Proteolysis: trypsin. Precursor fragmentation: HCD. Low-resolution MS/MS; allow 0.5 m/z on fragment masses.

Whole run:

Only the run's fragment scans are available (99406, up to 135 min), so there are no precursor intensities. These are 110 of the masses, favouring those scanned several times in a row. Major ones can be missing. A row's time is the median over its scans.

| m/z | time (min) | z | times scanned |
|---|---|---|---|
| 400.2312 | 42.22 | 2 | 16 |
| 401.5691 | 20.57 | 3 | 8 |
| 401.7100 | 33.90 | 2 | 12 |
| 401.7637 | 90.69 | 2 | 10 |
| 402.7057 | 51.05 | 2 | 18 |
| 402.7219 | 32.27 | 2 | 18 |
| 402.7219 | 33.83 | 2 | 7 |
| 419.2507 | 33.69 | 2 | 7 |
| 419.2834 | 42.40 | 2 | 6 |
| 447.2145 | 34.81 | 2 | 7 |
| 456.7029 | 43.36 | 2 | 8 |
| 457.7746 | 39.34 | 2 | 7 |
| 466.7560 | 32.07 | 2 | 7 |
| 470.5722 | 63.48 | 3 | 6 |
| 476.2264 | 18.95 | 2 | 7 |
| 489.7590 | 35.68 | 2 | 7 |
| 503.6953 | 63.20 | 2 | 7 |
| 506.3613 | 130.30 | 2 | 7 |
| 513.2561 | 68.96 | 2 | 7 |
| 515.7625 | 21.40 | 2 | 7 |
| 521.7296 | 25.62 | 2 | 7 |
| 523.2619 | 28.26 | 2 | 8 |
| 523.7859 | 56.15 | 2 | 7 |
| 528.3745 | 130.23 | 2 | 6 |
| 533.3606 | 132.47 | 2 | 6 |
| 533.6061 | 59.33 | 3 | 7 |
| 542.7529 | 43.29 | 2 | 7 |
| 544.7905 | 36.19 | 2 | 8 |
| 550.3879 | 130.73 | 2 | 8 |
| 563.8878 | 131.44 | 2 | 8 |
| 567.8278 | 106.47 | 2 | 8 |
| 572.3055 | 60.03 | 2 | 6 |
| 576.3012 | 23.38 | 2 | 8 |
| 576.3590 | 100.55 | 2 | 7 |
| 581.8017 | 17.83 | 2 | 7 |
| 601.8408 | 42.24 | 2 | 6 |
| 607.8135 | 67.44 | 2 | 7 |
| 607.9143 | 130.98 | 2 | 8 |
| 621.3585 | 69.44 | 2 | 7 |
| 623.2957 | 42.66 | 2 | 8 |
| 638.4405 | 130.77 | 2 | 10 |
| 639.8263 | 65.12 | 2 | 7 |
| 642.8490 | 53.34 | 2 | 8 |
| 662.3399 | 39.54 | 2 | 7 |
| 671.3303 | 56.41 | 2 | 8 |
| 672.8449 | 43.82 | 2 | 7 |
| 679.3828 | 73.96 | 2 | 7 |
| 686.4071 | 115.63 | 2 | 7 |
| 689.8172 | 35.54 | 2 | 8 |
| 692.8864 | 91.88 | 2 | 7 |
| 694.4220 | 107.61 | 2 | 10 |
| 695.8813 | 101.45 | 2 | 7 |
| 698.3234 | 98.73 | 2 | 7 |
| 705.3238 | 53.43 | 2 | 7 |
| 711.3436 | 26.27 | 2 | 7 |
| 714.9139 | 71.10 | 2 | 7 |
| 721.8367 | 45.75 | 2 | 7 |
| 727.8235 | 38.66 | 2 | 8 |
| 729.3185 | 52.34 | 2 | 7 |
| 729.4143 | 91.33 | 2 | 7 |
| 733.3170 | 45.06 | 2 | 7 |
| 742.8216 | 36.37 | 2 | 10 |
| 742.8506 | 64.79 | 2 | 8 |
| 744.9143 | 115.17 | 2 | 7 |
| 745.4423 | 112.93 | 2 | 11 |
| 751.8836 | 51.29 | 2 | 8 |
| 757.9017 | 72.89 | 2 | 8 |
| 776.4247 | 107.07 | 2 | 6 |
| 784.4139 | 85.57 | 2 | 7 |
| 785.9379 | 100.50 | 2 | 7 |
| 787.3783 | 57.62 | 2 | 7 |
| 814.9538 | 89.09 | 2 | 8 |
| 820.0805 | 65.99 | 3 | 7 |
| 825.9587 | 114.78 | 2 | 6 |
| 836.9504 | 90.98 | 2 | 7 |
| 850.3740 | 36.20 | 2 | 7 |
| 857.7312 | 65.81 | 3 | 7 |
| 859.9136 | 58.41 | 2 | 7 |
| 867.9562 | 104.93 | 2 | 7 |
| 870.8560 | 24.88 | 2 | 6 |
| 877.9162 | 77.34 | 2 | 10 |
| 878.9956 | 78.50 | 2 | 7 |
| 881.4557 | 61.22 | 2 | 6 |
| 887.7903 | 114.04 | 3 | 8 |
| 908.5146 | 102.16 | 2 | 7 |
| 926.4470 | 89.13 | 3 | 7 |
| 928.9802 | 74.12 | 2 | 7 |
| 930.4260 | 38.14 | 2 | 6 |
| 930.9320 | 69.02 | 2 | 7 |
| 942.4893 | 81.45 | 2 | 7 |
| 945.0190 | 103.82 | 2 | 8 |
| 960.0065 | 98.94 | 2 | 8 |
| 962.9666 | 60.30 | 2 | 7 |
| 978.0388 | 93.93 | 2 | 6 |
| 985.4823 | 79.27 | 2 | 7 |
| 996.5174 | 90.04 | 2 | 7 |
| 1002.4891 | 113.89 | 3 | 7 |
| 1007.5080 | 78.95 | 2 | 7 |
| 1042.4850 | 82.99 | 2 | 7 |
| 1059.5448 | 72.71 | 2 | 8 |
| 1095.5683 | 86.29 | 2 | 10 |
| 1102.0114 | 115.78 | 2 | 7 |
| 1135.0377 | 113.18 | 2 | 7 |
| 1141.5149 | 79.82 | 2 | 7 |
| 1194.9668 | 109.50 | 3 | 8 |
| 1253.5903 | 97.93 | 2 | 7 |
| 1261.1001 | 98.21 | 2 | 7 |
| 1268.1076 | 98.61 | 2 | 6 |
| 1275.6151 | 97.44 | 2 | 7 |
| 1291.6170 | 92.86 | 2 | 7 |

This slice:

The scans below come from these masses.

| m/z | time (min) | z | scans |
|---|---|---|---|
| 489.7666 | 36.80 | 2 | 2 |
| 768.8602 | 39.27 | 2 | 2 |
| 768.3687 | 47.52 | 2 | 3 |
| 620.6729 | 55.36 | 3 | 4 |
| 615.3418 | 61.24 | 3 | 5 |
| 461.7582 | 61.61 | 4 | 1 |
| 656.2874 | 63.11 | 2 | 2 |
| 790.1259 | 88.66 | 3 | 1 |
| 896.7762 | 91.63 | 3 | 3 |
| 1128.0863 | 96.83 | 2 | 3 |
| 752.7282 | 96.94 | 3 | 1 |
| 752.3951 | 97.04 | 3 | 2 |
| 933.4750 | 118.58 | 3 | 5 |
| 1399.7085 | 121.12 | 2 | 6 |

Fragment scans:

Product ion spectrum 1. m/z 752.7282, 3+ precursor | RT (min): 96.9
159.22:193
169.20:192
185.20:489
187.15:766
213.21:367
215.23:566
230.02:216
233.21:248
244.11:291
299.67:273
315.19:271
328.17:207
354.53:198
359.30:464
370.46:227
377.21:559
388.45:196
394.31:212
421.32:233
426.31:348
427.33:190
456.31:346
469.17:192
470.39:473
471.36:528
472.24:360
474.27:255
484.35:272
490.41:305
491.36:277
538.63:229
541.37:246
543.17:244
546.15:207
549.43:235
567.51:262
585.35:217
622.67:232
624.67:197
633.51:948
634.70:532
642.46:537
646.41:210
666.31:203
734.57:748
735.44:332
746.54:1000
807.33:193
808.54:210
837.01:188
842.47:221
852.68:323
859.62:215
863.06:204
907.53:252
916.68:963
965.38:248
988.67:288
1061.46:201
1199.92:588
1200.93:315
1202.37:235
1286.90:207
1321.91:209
Call: DVLDQAAQQSPDAGLIYPVVR via the M+1 peak - confident
Labelled peaks: a2 or y3(2+) = 187.15, b2 = 215.23, b3 = 328.17, y4 = 470.39, y5 = 633.51, b6 = 642.46, y6 = 746.54, y7 = 859.62, y8 = 916.68, y11 = 1199.92, y11+i = 1200.93, y12 = 1286.90

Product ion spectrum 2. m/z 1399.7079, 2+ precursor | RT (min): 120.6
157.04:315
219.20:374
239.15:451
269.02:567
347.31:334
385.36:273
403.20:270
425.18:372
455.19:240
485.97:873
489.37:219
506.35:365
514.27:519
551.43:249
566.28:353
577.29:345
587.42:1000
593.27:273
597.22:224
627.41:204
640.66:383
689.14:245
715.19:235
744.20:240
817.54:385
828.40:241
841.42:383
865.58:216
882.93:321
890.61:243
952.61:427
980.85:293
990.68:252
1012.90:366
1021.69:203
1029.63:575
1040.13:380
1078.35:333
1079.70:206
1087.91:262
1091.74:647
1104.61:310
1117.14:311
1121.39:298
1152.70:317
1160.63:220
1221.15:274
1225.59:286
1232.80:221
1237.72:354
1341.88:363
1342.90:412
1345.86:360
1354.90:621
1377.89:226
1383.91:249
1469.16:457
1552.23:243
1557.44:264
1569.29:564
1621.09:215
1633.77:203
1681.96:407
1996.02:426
Call: ASAFEVPTDAEIVNPDLVIANLAEDGK - fairly confident
Labelled peaks: b5 = 506.35, b6-H2O = 587.42, y8 = 817.54, y16(2+) = 841.42, a9 = 890.61, y10 = 1029.63, y13 = 1354.90, y14 = 1469.16, y19 = 1996.02

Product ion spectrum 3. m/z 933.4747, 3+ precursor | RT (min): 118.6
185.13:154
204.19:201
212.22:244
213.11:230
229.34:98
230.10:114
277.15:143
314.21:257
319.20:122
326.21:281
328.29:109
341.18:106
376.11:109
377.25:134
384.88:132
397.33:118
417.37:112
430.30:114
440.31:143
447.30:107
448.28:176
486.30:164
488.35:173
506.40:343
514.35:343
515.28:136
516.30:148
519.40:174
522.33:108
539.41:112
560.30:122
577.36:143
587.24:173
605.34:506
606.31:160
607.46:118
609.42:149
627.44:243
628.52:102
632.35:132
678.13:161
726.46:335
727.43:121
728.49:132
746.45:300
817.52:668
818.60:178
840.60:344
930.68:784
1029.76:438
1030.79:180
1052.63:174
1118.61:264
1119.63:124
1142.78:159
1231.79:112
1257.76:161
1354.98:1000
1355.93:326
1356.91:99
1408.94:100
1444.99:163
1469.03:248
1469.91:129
Same neutral mass as scan 2, at another charge, but 2 min earlier. The peaks in common include that scan's b5, y8, y10, y13 and y14.
Call: ASAFEVPTDAEIVNPDLVIANLAEDGK - confident
Labelled peaks: y2 = 204.19, b3-H2O = 212.22, b3 = 230.10, y3 = 319.20, b4 = 377.25, y4-H2O = 430.30, y4 = 448.28, b5-H2O = 488.35, b5 = 506.40, y5 = 519.40, b6 = 605.34, b6+i = 606.31, y6 = 632.35, y13(2+) = 678.13, y7-H2O = 728.49, y7 = 746.45, y8 = 817.52, y8+i = 818.60, y9 = 930.68, y10 = 1029.76, y10+i = 1030.79, b11 = 1118.61, b11+i = 1119.63, y11 = 1142.78, b12 = 1231.79, y12 = 1257.76, y13 = 1354.98, y13+i = 1355.93, b14 = 1444.99, y14 = 1469.03, y14+i = 1469.91

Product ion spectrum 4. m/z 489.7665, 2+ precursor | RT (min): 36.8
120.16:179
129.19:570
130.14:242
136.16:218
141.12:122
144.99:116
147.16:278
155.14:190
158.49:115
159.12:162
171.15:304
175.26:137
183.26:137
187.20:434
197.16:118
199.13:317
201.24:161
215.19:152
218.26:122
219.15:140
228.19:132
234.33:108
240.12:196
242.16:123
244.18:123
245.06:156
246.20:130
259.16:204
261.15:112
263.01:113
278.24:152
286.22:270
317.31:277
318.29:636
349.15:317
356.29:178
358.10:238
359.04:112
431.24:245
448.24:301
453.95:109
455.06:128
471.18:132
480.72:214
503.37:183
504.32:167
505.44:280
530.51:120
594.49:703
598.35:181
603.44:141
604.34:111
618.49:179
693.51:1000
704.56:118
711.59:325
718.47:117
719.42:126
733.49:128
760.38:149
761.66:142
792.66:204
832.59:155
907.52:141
Call: ADVVYNAVK - confident
Labelled peaks: y1-H2O = 129.19, Imm-Y = 136.16, y1 = 147.16, a2 = 159.12, b2 = 187.20, b3 = 286.22, y3 = 317.31, y4 = 431.24, y5 = 594.49, y6 = 693.51, b7 = 733.49, y7 = 792.66, b8 = 832.59, y8 = 907.52

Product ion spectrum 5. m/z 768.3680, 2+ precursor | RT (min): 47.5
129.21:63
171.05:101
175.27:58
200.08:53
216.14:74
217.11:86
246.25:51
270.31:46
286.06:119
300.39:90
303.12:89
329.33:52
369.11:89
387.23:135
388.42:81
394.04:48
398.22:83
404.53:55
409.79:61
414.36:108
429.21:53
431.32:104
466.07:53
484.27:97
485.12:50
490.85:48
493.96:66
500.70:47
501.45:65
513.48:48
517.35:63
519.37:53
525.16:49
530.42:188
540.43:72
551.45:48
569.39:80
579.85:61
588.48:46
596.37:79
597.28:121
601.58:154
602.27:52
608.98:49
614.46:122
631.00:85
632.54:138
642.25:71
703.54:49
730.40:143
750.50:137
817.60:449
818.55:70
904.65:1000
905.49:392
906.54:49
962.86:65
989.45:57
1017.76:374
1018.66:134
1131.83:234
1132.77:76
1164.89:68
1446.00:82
Call: TDSTNLSSEAVNAAR - confident
Labelled peaks: y1 = 175.27, b2 = 217.11, y2 = 246.25, b3-H2O = 286.06, y3-NH3 = 300.39, b4-H2O = 387.23, y4-NH3 = 414.36, y4 = 431.32, b5-H2O = 501.45, y5-NH3 = 513.48, b5 = 519.37, y5 = 530.42, y6 = 601.58, b6-H2O = 614.46, b6 = 632.54, y7 = 730.40, y8 = 817.60, y8+i = 818.55, y9 = 904.65, y9+i = 905.49, b10-NH3 = 989.45, y10 = 1017.76, y10+i = 1018.66, y11 = 1131.83, y11+i = 1132.77

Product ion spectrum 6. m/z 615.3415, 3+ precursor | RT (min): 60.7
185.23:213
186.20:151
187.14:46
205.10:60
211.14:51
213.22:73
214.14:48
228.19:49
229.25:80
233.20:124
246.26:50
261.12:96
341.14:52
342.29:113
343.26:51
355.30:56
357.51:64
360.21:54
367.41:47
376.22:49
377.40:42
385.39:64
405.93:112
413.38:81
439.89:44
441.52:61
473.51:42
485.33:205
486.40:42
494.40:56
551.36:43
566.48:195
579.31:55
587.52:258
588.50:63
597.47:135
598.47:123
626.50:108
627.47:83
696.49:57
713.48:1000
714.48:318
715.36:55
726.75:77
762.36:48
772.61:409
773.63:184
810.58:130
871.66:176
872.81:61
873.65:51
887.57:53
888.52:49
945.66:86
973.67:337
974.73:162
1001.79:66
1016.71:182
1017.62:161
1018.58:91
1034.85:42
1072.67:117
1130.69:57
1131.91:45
Call: RVNDLDPYVGKPLMVK - confident
Labelled peaks: y2-NH3 = 229.25, y2 = 246.26, a3 = 342.29, b7(2+) = 405.93, b4 = 485.33, b4+i = 486.40, y10(2+) = 566.48, y5 = 587.52, y5+i = 588.50, b6-NH3 = 696.49, b6 = 713.48, b6+i = 714.48, y7 = 772.61, y7+i = 773.63, b7 = 810.58, y8 = 871.66, y8+i = 872.81, b8 = 973.67, b8+i = 974.73, y9 = 1034.85, b9 = 1072.67

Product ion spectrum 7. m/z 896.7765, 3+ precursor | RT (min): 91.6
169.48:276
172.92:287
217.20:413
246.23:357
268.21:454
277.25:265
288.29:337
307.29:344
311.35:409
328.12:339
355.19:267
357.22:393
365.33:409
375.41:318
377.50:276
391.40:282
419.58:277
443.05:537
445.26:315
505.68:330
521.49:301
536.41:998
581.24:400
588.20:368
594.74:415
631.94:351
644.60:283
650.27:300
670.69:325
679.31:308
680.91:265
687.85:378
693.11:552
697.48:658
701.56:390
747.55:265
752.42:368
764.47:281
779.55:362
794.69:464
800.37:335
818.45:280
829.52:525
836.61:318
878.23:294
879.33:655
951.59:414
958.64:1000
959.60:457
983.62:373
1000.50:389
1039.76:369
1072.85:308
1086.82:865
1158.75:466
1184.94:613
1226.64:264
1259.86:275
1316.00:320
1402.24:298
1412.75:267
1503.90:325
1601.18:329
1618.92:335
Call: TNREPVM(ox)NLSESEVQEQLDNLVK - confident
Labelled peaks: y2 = 246.23, b3-NH3 = 355.19, b9(2+) = 536.41, b11(2+) = 644.60, b12(2+) = 687.85, b6 = 697.48, y6 = 701.56, b13(2+) = 752.42, y7 = 829.52, y8 or b8 = 958.64, y9 = 1086.82, b10 = 1158.75, b13 = 1503.90

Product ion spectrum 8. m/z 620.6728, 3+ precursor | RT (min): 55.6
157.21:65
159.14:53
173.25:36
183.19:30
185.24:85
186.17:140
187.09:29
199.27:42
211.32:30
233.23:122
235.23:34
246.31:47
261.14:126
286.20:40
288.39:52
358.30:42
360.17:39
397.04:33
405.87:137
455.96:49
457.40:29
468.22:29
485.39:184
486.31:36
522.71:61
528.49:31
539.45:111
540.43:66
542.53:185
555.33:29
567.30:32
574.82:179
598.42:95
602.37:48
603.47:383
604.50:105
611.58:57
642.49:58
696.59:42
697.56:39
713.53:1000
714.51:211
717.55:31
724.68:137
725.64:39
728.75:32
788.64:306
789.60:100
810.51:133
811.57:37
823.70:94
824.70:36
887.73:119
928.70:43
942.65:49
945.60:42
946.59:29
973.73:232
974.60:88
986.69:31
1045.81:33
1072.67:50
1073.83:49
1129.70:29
Relative to scan 6, the neutral mass is about 15.99 Da heavier. Recurring here: scan 6's b4, b6, b7, b7(2+), b8, b9 and y2. Shifted by that mass, divided by the ion's charge: scan 6's y5 to 603.47, y7 to 788.64, y8 to 887.73, y10(2+) to 574.82.
Call: RVNDLDPYVGKPLM(ox)VK - confident
Labelled peaks: y2 = 246.31, b7(2+) = 405.87, a4 = 457.40, b4 = 485.39, b4+i = 486.31, y10(2+) = 574.82, b5 = 598.42, y5 = 603.47, y5+i = 604.50, b6 = 713.53, b6+i = 714.51, y7 = 788.64, y7+i = 789.60, b7 = 810.51, b7+i = 811.57, y8 = 887.73, b8 = 973.73, b8+i = 974.60, b9 = 1072.67, b10 = 1129.70

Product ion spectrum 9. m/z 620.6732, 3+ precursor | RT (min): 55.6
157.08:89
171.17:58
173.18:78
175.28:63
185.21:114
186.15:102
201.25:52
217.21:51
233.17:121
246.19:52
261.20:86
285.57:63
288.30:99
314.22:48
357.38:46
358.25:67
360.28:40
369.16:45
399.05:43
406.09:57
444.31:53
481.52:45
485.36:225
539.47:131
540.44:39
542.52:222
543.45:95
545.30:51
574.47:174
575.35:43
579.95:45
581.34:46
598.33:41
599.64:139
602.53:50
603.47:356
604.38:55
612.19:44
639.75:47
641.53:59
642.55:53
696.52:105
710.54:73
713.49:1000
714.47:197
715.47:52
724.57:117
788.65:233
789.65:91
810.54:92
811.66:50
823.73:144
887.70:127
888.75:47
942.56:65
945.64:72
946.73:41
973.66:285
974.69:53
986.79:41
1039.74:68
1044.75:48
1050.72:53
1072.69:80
The same precursor as scan 8 and at about the same time. Recurring here: scan 8's b6, b7, b8, b9, y5, y7, y8 and y10(2+).
Call: RVNDLDPYVGKPLM(ox)VK - confident
Labelled peaks: y8(2+) = 444.31, b4 = 485.36, y10(2+) = 574.47, y5 = 603.47, y5+i = 604.38, b6-NH3 = 696.52, b6 = 713.49, b6+i = 714.47, y7 = 788.65, y7+i = 789.65, b7 = 810.54, b7+i = 811.66, y8 = 887.70, y8+i = 888.75, b8 = 973.66, b8+i = 974.69, y9 = 1050.72, b9 = 1072.69

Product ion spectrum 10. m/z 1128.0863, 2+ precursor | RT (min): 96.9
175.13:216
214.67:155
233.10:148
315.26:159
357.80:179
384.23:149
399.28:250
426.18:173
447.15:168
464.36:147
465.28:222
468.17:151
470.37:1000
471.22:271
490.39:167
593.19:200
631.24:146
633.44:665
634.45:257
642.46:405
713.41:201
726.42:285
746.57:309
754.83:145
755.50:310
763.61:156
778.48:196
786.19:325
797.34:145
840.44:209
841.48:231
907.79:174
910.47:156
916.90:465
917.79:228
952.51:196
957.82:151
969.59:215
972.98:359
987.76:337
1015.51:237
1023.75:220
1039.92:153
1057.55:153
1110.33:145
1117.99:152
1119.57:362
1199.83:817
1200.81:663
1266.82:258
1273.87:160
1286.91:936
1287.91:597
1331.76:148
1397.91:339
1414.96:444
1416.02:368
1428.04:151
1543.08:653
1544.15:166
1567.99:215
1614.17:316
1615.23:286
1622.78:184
Call: DVLDQAAQQSPDAGLIYPVVR - confident
Labelled peaks: y1 = 175.13, y4 = 470.37, y4+i = 471.22, y5 = 633.44, y5+i = 634.45, b6 = 642.46, b7 = 713.41, y6 = 746.57, b8 = 841.48, y8 = 916.90, y8+i = 917.79, b9-NH3 = 952.51, b9 = 969.59, y9 = 987.76, parent-H2O(2+) = 1119.57, y11 = 1199.83, y11+i = 1200.81, y12 = 1286.91, y12+i = 1287.91, y13 = 1414.96, y13+i = 1416.02, y14 = 1543.08, y14+i = 1544.15, y15 = 1614.17, y15+i = 1615.23, b16 = 1622.78

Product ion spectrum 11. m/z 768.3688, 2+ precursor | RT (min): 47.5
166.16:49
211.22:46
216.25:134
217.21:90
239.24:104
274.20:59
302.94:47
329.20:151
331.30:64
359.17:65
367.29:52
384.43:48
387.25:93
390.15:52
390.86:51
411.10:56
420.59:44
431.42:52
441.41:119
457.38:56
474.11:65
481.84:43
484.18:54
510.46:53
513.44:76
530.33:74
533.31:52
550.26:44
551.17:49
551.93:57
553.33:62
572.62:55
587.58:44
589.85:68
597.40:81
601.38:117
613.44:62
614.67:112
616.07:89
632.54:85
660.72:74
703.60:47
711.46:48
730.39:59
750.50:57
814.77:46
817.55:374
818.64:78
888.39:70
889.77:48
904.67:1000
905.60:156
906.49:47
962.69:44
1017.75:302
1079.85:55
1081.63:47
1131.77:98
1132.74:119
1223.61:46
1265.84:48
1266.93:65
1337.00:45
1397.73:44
The same precursor as scan 5 and at about the same time. Shared peaks include scan 5's y4, y5, y6, y7, y8, y9, y10 and y11.
Call: TDSTNLSSEAVNAAR - confident
Labelled peaks: b4-H2O = 387.25, y4 = 431.42, y5-NH3 = 513.44, y5 = 530.33, y6 = 601.38, b6 = 632.54, y13(2+) = 660.72, y7 = 730.39, y8 = 817.55, y8+i = 818.64, y9 = 904.67, y9+i = 905.60, y10 = 1017.75, y11 = 1131.77

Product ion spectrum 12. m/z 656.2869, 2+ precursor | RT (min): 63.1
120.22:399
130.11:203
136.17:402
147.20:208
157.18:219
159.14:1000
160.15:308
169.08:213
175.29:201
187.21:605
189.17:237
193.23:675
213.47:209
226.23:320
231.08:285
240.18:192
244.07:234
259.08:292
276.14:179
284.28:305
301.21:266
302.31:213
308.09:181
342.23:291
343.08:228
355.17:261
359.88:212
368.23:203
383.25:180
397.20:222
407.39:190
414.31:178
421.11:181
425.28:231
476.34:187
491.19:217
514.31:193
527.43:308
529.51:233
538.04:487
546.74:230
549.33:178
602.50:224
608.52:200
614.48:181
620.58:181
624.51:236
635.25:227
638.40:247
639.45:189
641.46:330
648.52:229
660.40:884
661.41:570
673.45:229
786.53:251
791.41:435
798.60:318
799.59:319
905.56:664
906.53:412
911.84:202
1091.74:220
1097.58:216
Call: GYWNMPDETAK - leaning
Labelled peaks: y1-NH3 = 130.11, Imm-Y = 136.17, y1 = 147.20, Imm-W = 159.14, a2 = 193.23, y3-H2O = 301.21, b3 = 407.39, b5-NH3 = 635.25, y6 = 660.40, y7 = 791.41, y8 = 905.56, y8+i = 906.53, y9 = 1091.74

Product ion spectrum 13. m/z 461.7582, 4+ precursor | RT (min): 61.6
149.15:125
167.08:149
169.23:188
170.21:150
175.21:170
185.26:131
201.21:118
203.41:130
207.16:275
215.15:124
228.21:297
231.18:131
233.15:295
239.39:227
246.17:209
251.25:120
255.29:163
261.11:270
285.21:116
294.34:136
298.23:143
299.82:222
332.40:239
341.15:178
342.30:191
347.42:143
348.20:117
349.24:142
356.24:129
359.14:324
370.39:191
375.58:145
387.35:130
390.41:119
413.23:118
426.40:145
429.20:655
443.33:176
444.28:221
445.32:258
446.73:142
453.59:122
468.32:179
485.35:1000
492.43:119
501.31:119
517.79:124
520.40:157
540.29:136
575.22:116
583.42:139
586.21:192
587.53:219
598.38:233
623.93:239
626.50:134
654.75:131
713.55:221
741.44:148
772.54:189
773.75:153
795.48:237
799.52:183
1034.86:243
Same neutral mass as scan 6, in a different charge state. The peaks in common include scan 6's b4, b6, y2, y5, y7 and y9.
Call: RVNDLDPYVGKPLMVK - confident
Labelled peaks: a2 or y2-H2O = 228.21, y2 = 246.17, b5(2+) = 299.82, a3 = 342.30, b3 = 370.39, b4-NH3 = 468.32, b4 = 485.35, y5 = 587.53, b5 = 598.38, y11(2+) = 623.93, b6 = 713.55, y7 = 772.54, y9 = 1034.86

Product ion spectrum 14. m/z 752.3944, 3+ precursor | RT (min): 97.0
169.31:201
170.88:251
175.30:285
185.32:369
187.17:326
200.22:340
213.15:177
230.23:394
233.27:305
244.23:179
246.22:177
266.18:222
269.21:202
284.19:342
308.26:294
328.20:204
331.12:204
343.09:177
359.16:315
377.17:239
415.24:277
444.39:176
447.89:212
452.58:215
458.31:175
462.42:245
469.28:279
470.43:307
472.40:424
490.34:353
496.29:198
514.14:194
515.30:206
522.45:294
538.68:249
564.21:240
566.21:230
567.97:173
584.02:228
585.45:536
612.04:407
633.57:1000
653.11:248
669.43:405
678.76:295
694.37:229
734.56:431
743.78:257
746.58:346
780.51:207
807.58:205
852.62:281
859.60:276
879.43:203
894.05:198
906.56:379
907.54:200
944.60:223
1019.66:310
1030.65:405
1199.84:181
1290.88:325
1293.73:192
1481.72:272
The same neutral mass as scan 10, at another charge and at about the same time. Shared peaks include that scan's y1, y4, y5, y6 and y11.
Call: DVLDQAAQQSPDAGLIYPVVR - confident
Labelled peaks: y1 = 175.30, a2 = 187.17, b3 = 328.20, a4 = 415.24, y4 = 470.43, y5 = 633.57, y6 = 746.58, y15(2+) = 807.58, y7 = 859.60, y11 = 1199.84

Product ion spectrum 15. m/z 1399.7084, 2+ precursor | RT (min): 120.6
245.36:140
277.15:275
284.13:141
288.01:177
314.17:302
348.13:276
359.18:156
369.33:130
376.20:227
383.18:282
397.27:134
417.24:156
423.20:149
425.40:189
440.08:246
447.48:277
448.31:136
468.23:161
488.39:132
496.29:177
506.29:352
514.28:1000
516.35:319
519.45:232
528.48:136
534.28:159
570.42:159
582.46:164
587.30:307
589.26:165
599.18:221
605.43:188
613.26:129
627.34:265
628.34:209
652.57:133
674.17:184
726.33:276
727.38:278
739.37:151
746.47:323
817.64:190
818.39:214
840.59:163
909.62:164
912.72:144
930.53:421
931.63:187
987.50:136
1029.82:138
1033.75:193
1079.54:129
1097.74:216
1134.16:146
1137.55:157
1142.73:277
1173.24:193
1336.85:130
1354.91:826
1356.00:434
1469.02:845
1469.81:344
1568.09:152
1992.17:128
The same neutral mass as scan 3, at another charge, but 2 min later. The peaks in common include that scan's y5, y7, y8, y9, y10, y11, y13 and y14.
Call: ASAFEVPTDAEIVNPDLVIANLAEDGK - confident
Labelled peaks: b4-H2O = 359.18, y4 = 448.31, b5-H2O = 488.39, b5 = 506.29, y5 = 519.45, b6-H2O = 587.30, b6 = 605.43, y7 = 746.47, y8 = 817.64, y9 = 930.53, y9+i = 931.63, y10 = 1029.82, y21(2+) = 1097.74, y11 = 1142.73, y13-H2O = 1336.85, y13 = 1354.91, y13+i = 1356.00, y14 = 1469.02

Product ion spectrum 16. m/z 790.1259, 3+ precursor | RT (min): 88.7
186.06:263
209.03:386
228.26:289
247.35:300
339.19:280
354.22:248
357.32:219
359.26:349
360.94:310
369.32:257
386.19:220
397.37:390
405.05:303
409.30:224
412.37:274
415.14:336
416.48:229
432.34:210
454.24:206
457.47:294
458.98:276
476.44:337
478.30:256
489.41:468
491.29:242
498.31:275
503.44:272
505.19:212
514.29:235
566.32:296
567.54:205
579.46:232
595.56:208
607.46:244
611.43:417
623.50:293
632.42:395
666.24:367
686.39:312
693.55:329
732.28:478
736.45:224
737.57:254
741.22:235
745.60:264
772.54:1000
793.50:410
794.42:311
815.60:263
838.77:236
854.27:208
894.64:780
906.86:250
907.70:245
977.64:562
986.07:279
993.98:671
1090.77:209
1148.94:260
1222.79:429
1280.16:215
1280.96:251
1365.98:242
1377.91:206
Call: no reliable match

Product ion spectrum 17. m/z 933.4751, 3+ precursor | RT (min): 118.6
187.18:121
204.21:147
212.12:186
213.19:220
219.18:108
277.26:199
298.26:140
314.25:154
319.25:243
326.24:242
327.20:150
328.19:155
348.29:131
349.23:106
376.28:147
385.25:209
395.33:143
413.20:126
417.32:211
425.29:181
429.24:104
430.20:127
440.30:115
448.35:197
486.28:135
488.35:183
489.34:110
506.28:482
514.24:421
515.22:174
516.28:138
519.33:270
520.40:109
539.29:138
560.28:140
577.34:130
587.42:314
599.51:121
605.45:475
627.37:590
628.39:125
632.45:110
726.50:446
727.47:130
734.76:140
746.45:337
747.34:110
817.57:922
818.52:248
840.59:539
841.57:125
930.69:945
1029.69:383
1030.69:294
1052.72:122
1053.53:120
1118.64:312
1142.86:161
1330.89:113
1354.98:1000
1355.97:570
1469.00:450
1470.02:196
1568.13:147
Same precursor as scan 3 and at about the same time. Recurring here: that scan's y6, y7, y8, y9, y10, y11, y13 and y14.
Call: ASAFEVPTDAEIVNPDLVIANLAEDGK - confident
Labelled peaks: y2-NH3 = 187.18, y2 = 204.21, y3 = 319.25, y4 = 448.35, b5-H2O = 488.35, b5 = 506.28, y5 = 519.33, y5+i = 520.40, b6-H2O = 587.42, b6 = 605.45, y6 = 632.45, y7 = 746.45, y7+i = 747.34, y8 = 817.57, y8+i = 818.52, y9 = 930.69, y10 = 1029.69, y10+i = 1030.69, b11 = 1118.64, y11 = 1142.86, b13 = 1330.89, y13 = 1354.98, y13+i = 1355.97, y14 = 1469.00, y14+i = 1470.02

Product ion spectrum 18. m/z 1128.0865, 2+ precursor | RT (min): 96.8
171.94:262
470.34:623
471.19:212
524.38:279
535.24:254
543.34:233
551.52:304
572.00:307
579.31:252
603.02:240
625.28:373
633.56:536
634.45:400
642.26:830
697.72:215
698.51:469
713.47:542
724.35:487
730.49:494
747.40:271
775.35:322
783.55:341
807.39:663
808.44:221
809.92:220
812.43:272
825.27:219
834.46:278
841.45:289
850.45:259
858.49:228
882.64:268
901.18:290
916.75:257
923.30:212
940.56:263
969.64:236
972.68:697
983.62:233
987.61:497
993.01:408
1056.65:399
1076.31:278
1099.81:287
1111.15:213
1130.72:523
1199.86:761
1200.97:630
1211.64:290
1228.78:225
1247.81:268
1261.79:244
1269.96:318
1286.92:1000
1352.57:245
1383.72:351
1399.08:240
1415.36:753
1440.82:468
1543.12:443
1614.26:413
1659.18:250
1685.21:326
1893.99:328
The same precursor as scan 10 and at about the same time. Shared peaks include scan 10's y4, y5, y8, y9, y11, y12, y14 and y15.
Call: DVLDQAAQQSPDAGLIYPVVR - confident
Labelled peaks: y4 = 470.34, y4+i = 471.19, a5 = 543.34, y5 = 633.56, b6 = 642.26, b7 = 713.47, y15(2+) = 807.39, b8 = 841.45, y8 = 916.75, b9 = 969.64, y9 = 987.61, b10 = 1056.65, y11 = 1199.86, y11+i = 1200.97, y12 = 1286.92, y14 = 1543.12, y15 = 1614.26, y16 = 1685.21

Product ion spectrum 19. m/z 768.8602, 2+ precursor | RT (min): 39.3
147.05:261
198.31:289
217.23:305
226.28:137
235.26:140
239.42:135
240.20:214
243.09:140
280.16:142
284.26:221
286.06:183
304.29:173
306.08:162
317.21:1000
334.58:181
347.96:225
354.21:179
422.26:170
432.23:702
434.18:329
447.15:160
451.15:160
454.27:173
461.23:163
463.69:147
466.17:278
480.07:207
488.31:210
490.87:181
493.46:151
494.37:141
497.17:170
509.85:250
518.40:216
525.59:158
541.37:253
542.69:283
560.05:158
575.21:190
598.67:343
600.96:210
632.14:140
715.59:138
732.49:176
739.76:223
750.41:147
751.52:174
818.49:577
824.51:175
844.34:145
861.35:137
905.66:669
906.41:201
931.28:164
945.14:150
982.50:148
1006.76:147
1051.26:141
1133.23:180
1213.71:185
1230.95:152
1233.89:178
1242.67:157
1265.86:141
Call: TDSTNLSSEAVN(deam)AAR - confident
Labelled peaks: b2 = 217.23, b3-H2O = 286.06, b3 = 304.29, y3 = 317.21, y4 = 432.23, y10(2+) = 509.85, b6 = 632.14, y8 = 818.49, y9 = 905.66, y12 = 1233.89

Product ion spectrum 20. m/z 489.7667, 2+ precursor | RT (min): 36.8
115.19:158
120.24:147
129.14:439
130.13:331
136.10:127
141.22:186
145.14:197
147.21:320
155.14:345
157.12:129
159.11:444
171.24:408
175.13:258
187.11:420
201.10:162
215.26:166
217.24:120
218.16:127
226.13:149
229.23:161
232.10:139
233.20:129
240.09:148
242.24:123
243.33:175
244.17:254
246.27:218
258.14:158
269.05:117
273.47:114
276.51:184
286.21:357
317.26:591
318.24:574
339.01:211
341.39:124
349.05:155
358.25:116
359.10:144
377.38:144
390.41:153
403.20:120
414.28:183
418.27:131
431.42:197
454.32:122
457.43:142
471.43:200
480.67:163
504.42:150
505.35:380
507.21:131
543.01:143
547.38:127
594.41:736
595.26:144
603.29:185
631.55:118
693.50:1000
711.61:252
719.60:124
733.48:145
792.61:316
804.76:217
The same precursor as scan 4 and at about the same time. Recurring here: scan 4's b3, b7, y1, y3, y4, y5, y6 and y7.
Call: ADVVYNAVK - confident
Labelled peaks: y1-H2O = 129.14, Imm-Y = 136.10, y1 = 147.21, a2 = 159.11, b2 = 187.11, y2-NH3 = 229.23, y2 = 246.27, a3 = 258.14, b3 = 286.21, y3 = 317.26, y4-NH3 = 414.28, y4 = 431.42, y8(2+) = 454.32, y5 = 594.41, y5+i = 595.26, y6 = 693.50, b7 = 733.48, y7 = 792.61

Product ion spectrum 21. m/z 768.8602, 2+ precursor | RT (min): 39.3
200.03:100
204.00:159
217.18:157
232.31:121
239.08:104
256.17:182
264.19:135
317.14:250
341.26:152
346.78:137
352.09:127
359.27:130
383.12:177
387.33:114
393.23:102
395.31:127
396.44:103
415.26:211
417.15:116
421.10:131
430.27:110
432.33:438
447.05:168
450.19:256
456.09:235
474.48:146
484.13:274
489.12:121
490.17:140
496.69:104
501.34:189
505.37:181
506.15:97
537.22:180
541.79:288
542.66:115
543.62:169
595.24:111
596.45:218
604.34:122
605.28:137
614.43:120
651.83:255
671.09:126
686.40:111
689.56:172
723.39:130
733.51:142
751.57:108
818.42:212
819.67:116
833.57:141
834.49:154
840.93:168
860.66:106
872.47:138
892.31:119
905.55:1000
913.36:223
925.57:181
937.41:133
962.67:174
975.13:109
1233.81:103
The same precursor as scan 19 and at about the same time. The peaks in common include scan 19's b2, y3, y4, y8, y9 and y12.
Call: TDSTNLSSEAVN(deam)AAR - leaning
Labelled peaks: b2 = 217.18, y3 = 317.14, y4-NH3 = 415.26, y4 = 432.33, a6 = 604.34, b6-H2O = 614.43, y8 = 818.42, y9 = 905.55, y12 = 1233.81

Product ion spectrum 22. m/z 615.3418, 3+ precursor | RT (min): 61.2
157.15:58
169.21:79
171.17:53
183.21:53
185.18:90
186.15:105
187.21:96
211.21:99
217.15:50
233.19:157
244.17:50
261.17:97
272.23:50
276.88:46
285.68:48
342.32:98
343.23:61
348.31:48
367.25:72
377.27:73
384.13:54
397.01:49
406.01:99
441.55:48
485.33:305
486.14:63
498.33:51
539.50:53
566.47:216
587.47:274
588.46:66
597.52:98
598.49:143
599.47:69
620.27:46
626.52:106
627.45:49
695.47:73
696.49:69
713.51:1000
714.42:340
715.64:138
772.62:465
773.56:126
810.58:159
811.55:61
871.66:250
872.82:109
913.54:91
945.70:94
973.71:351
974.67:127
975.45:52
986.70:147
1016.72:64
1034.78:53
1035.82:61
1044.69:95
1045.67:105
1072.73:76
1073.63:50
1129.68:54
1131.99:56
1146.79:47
Same neutral mass as scan 13, in a different charge state and at about the same time. The peaks in common include that scan's b4, b5, b6, y5, y7 and y9.
Call: RVNDLDPYVGKPLMVK - confident
Labelled peaks: a3 = 342.32, y3 = 377.27, b7(2+) = 406.01, b4 = 485.33, b4+i = 486.14, y10(2+) = 566.47, y5 = 587.47, y5+i = 588.46, b5 = 598.49, b5+i = 599.47, b6-H2O = 695.47, b6 = 713.51, b6+i = 714.42, y6 = 715.64, y7 = 772.62, y7+i = 773.56, b7 = 810.58, b7+i = 811.55, y8 = 871.66, y8+i = 872.82, b8 = 973.71, b8+i = 974.67, y9 = 1034.78, b9 = 1072.73, b9+i = 1073.63, b10 = 1129.68

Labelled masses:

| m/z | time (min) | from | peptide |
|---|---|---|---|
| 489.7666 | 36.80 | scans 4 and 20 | ADVVYNAVK |
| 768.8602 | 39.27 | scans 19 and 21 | TDSTNLSSEAVN(deam)AAR |
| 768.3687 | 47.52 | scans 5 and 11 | TDSTNLSSEAVNAAR |
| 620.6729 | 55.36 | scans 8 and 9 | RVNDLDPYVGKPLM(ox)VK |
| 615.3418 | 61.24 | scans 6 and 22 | RVNDLDPYVGKPLMVK |
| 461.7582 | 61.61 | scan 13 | RVNDLDPYVGKPLMVK |
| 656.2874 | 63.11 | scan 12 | GYWNMPDETAK (uncertain) |
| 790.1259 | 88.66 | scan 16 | unknown |
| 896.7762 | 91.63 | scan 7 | TNREPVM(ox)NLSESEVQEQLDNLVK |
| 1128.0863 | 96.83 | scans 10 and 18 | DVLDQAAQQSPDAGLIYPVVR |
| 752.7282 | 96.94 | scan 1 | DVLDQAAQQSPDAGLIYPVVR via the M+1 peak |
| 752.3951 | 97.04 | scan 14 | DVLDQAAQQSPDAGLIYPVVR |
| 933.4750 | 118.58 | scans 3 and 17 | ASAFEVPTDAEIVNPDLVIANLAEDGK |
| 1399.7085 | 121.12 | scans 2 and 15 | ASAFEVPTDAEIVNPDLVIANLAEDGK |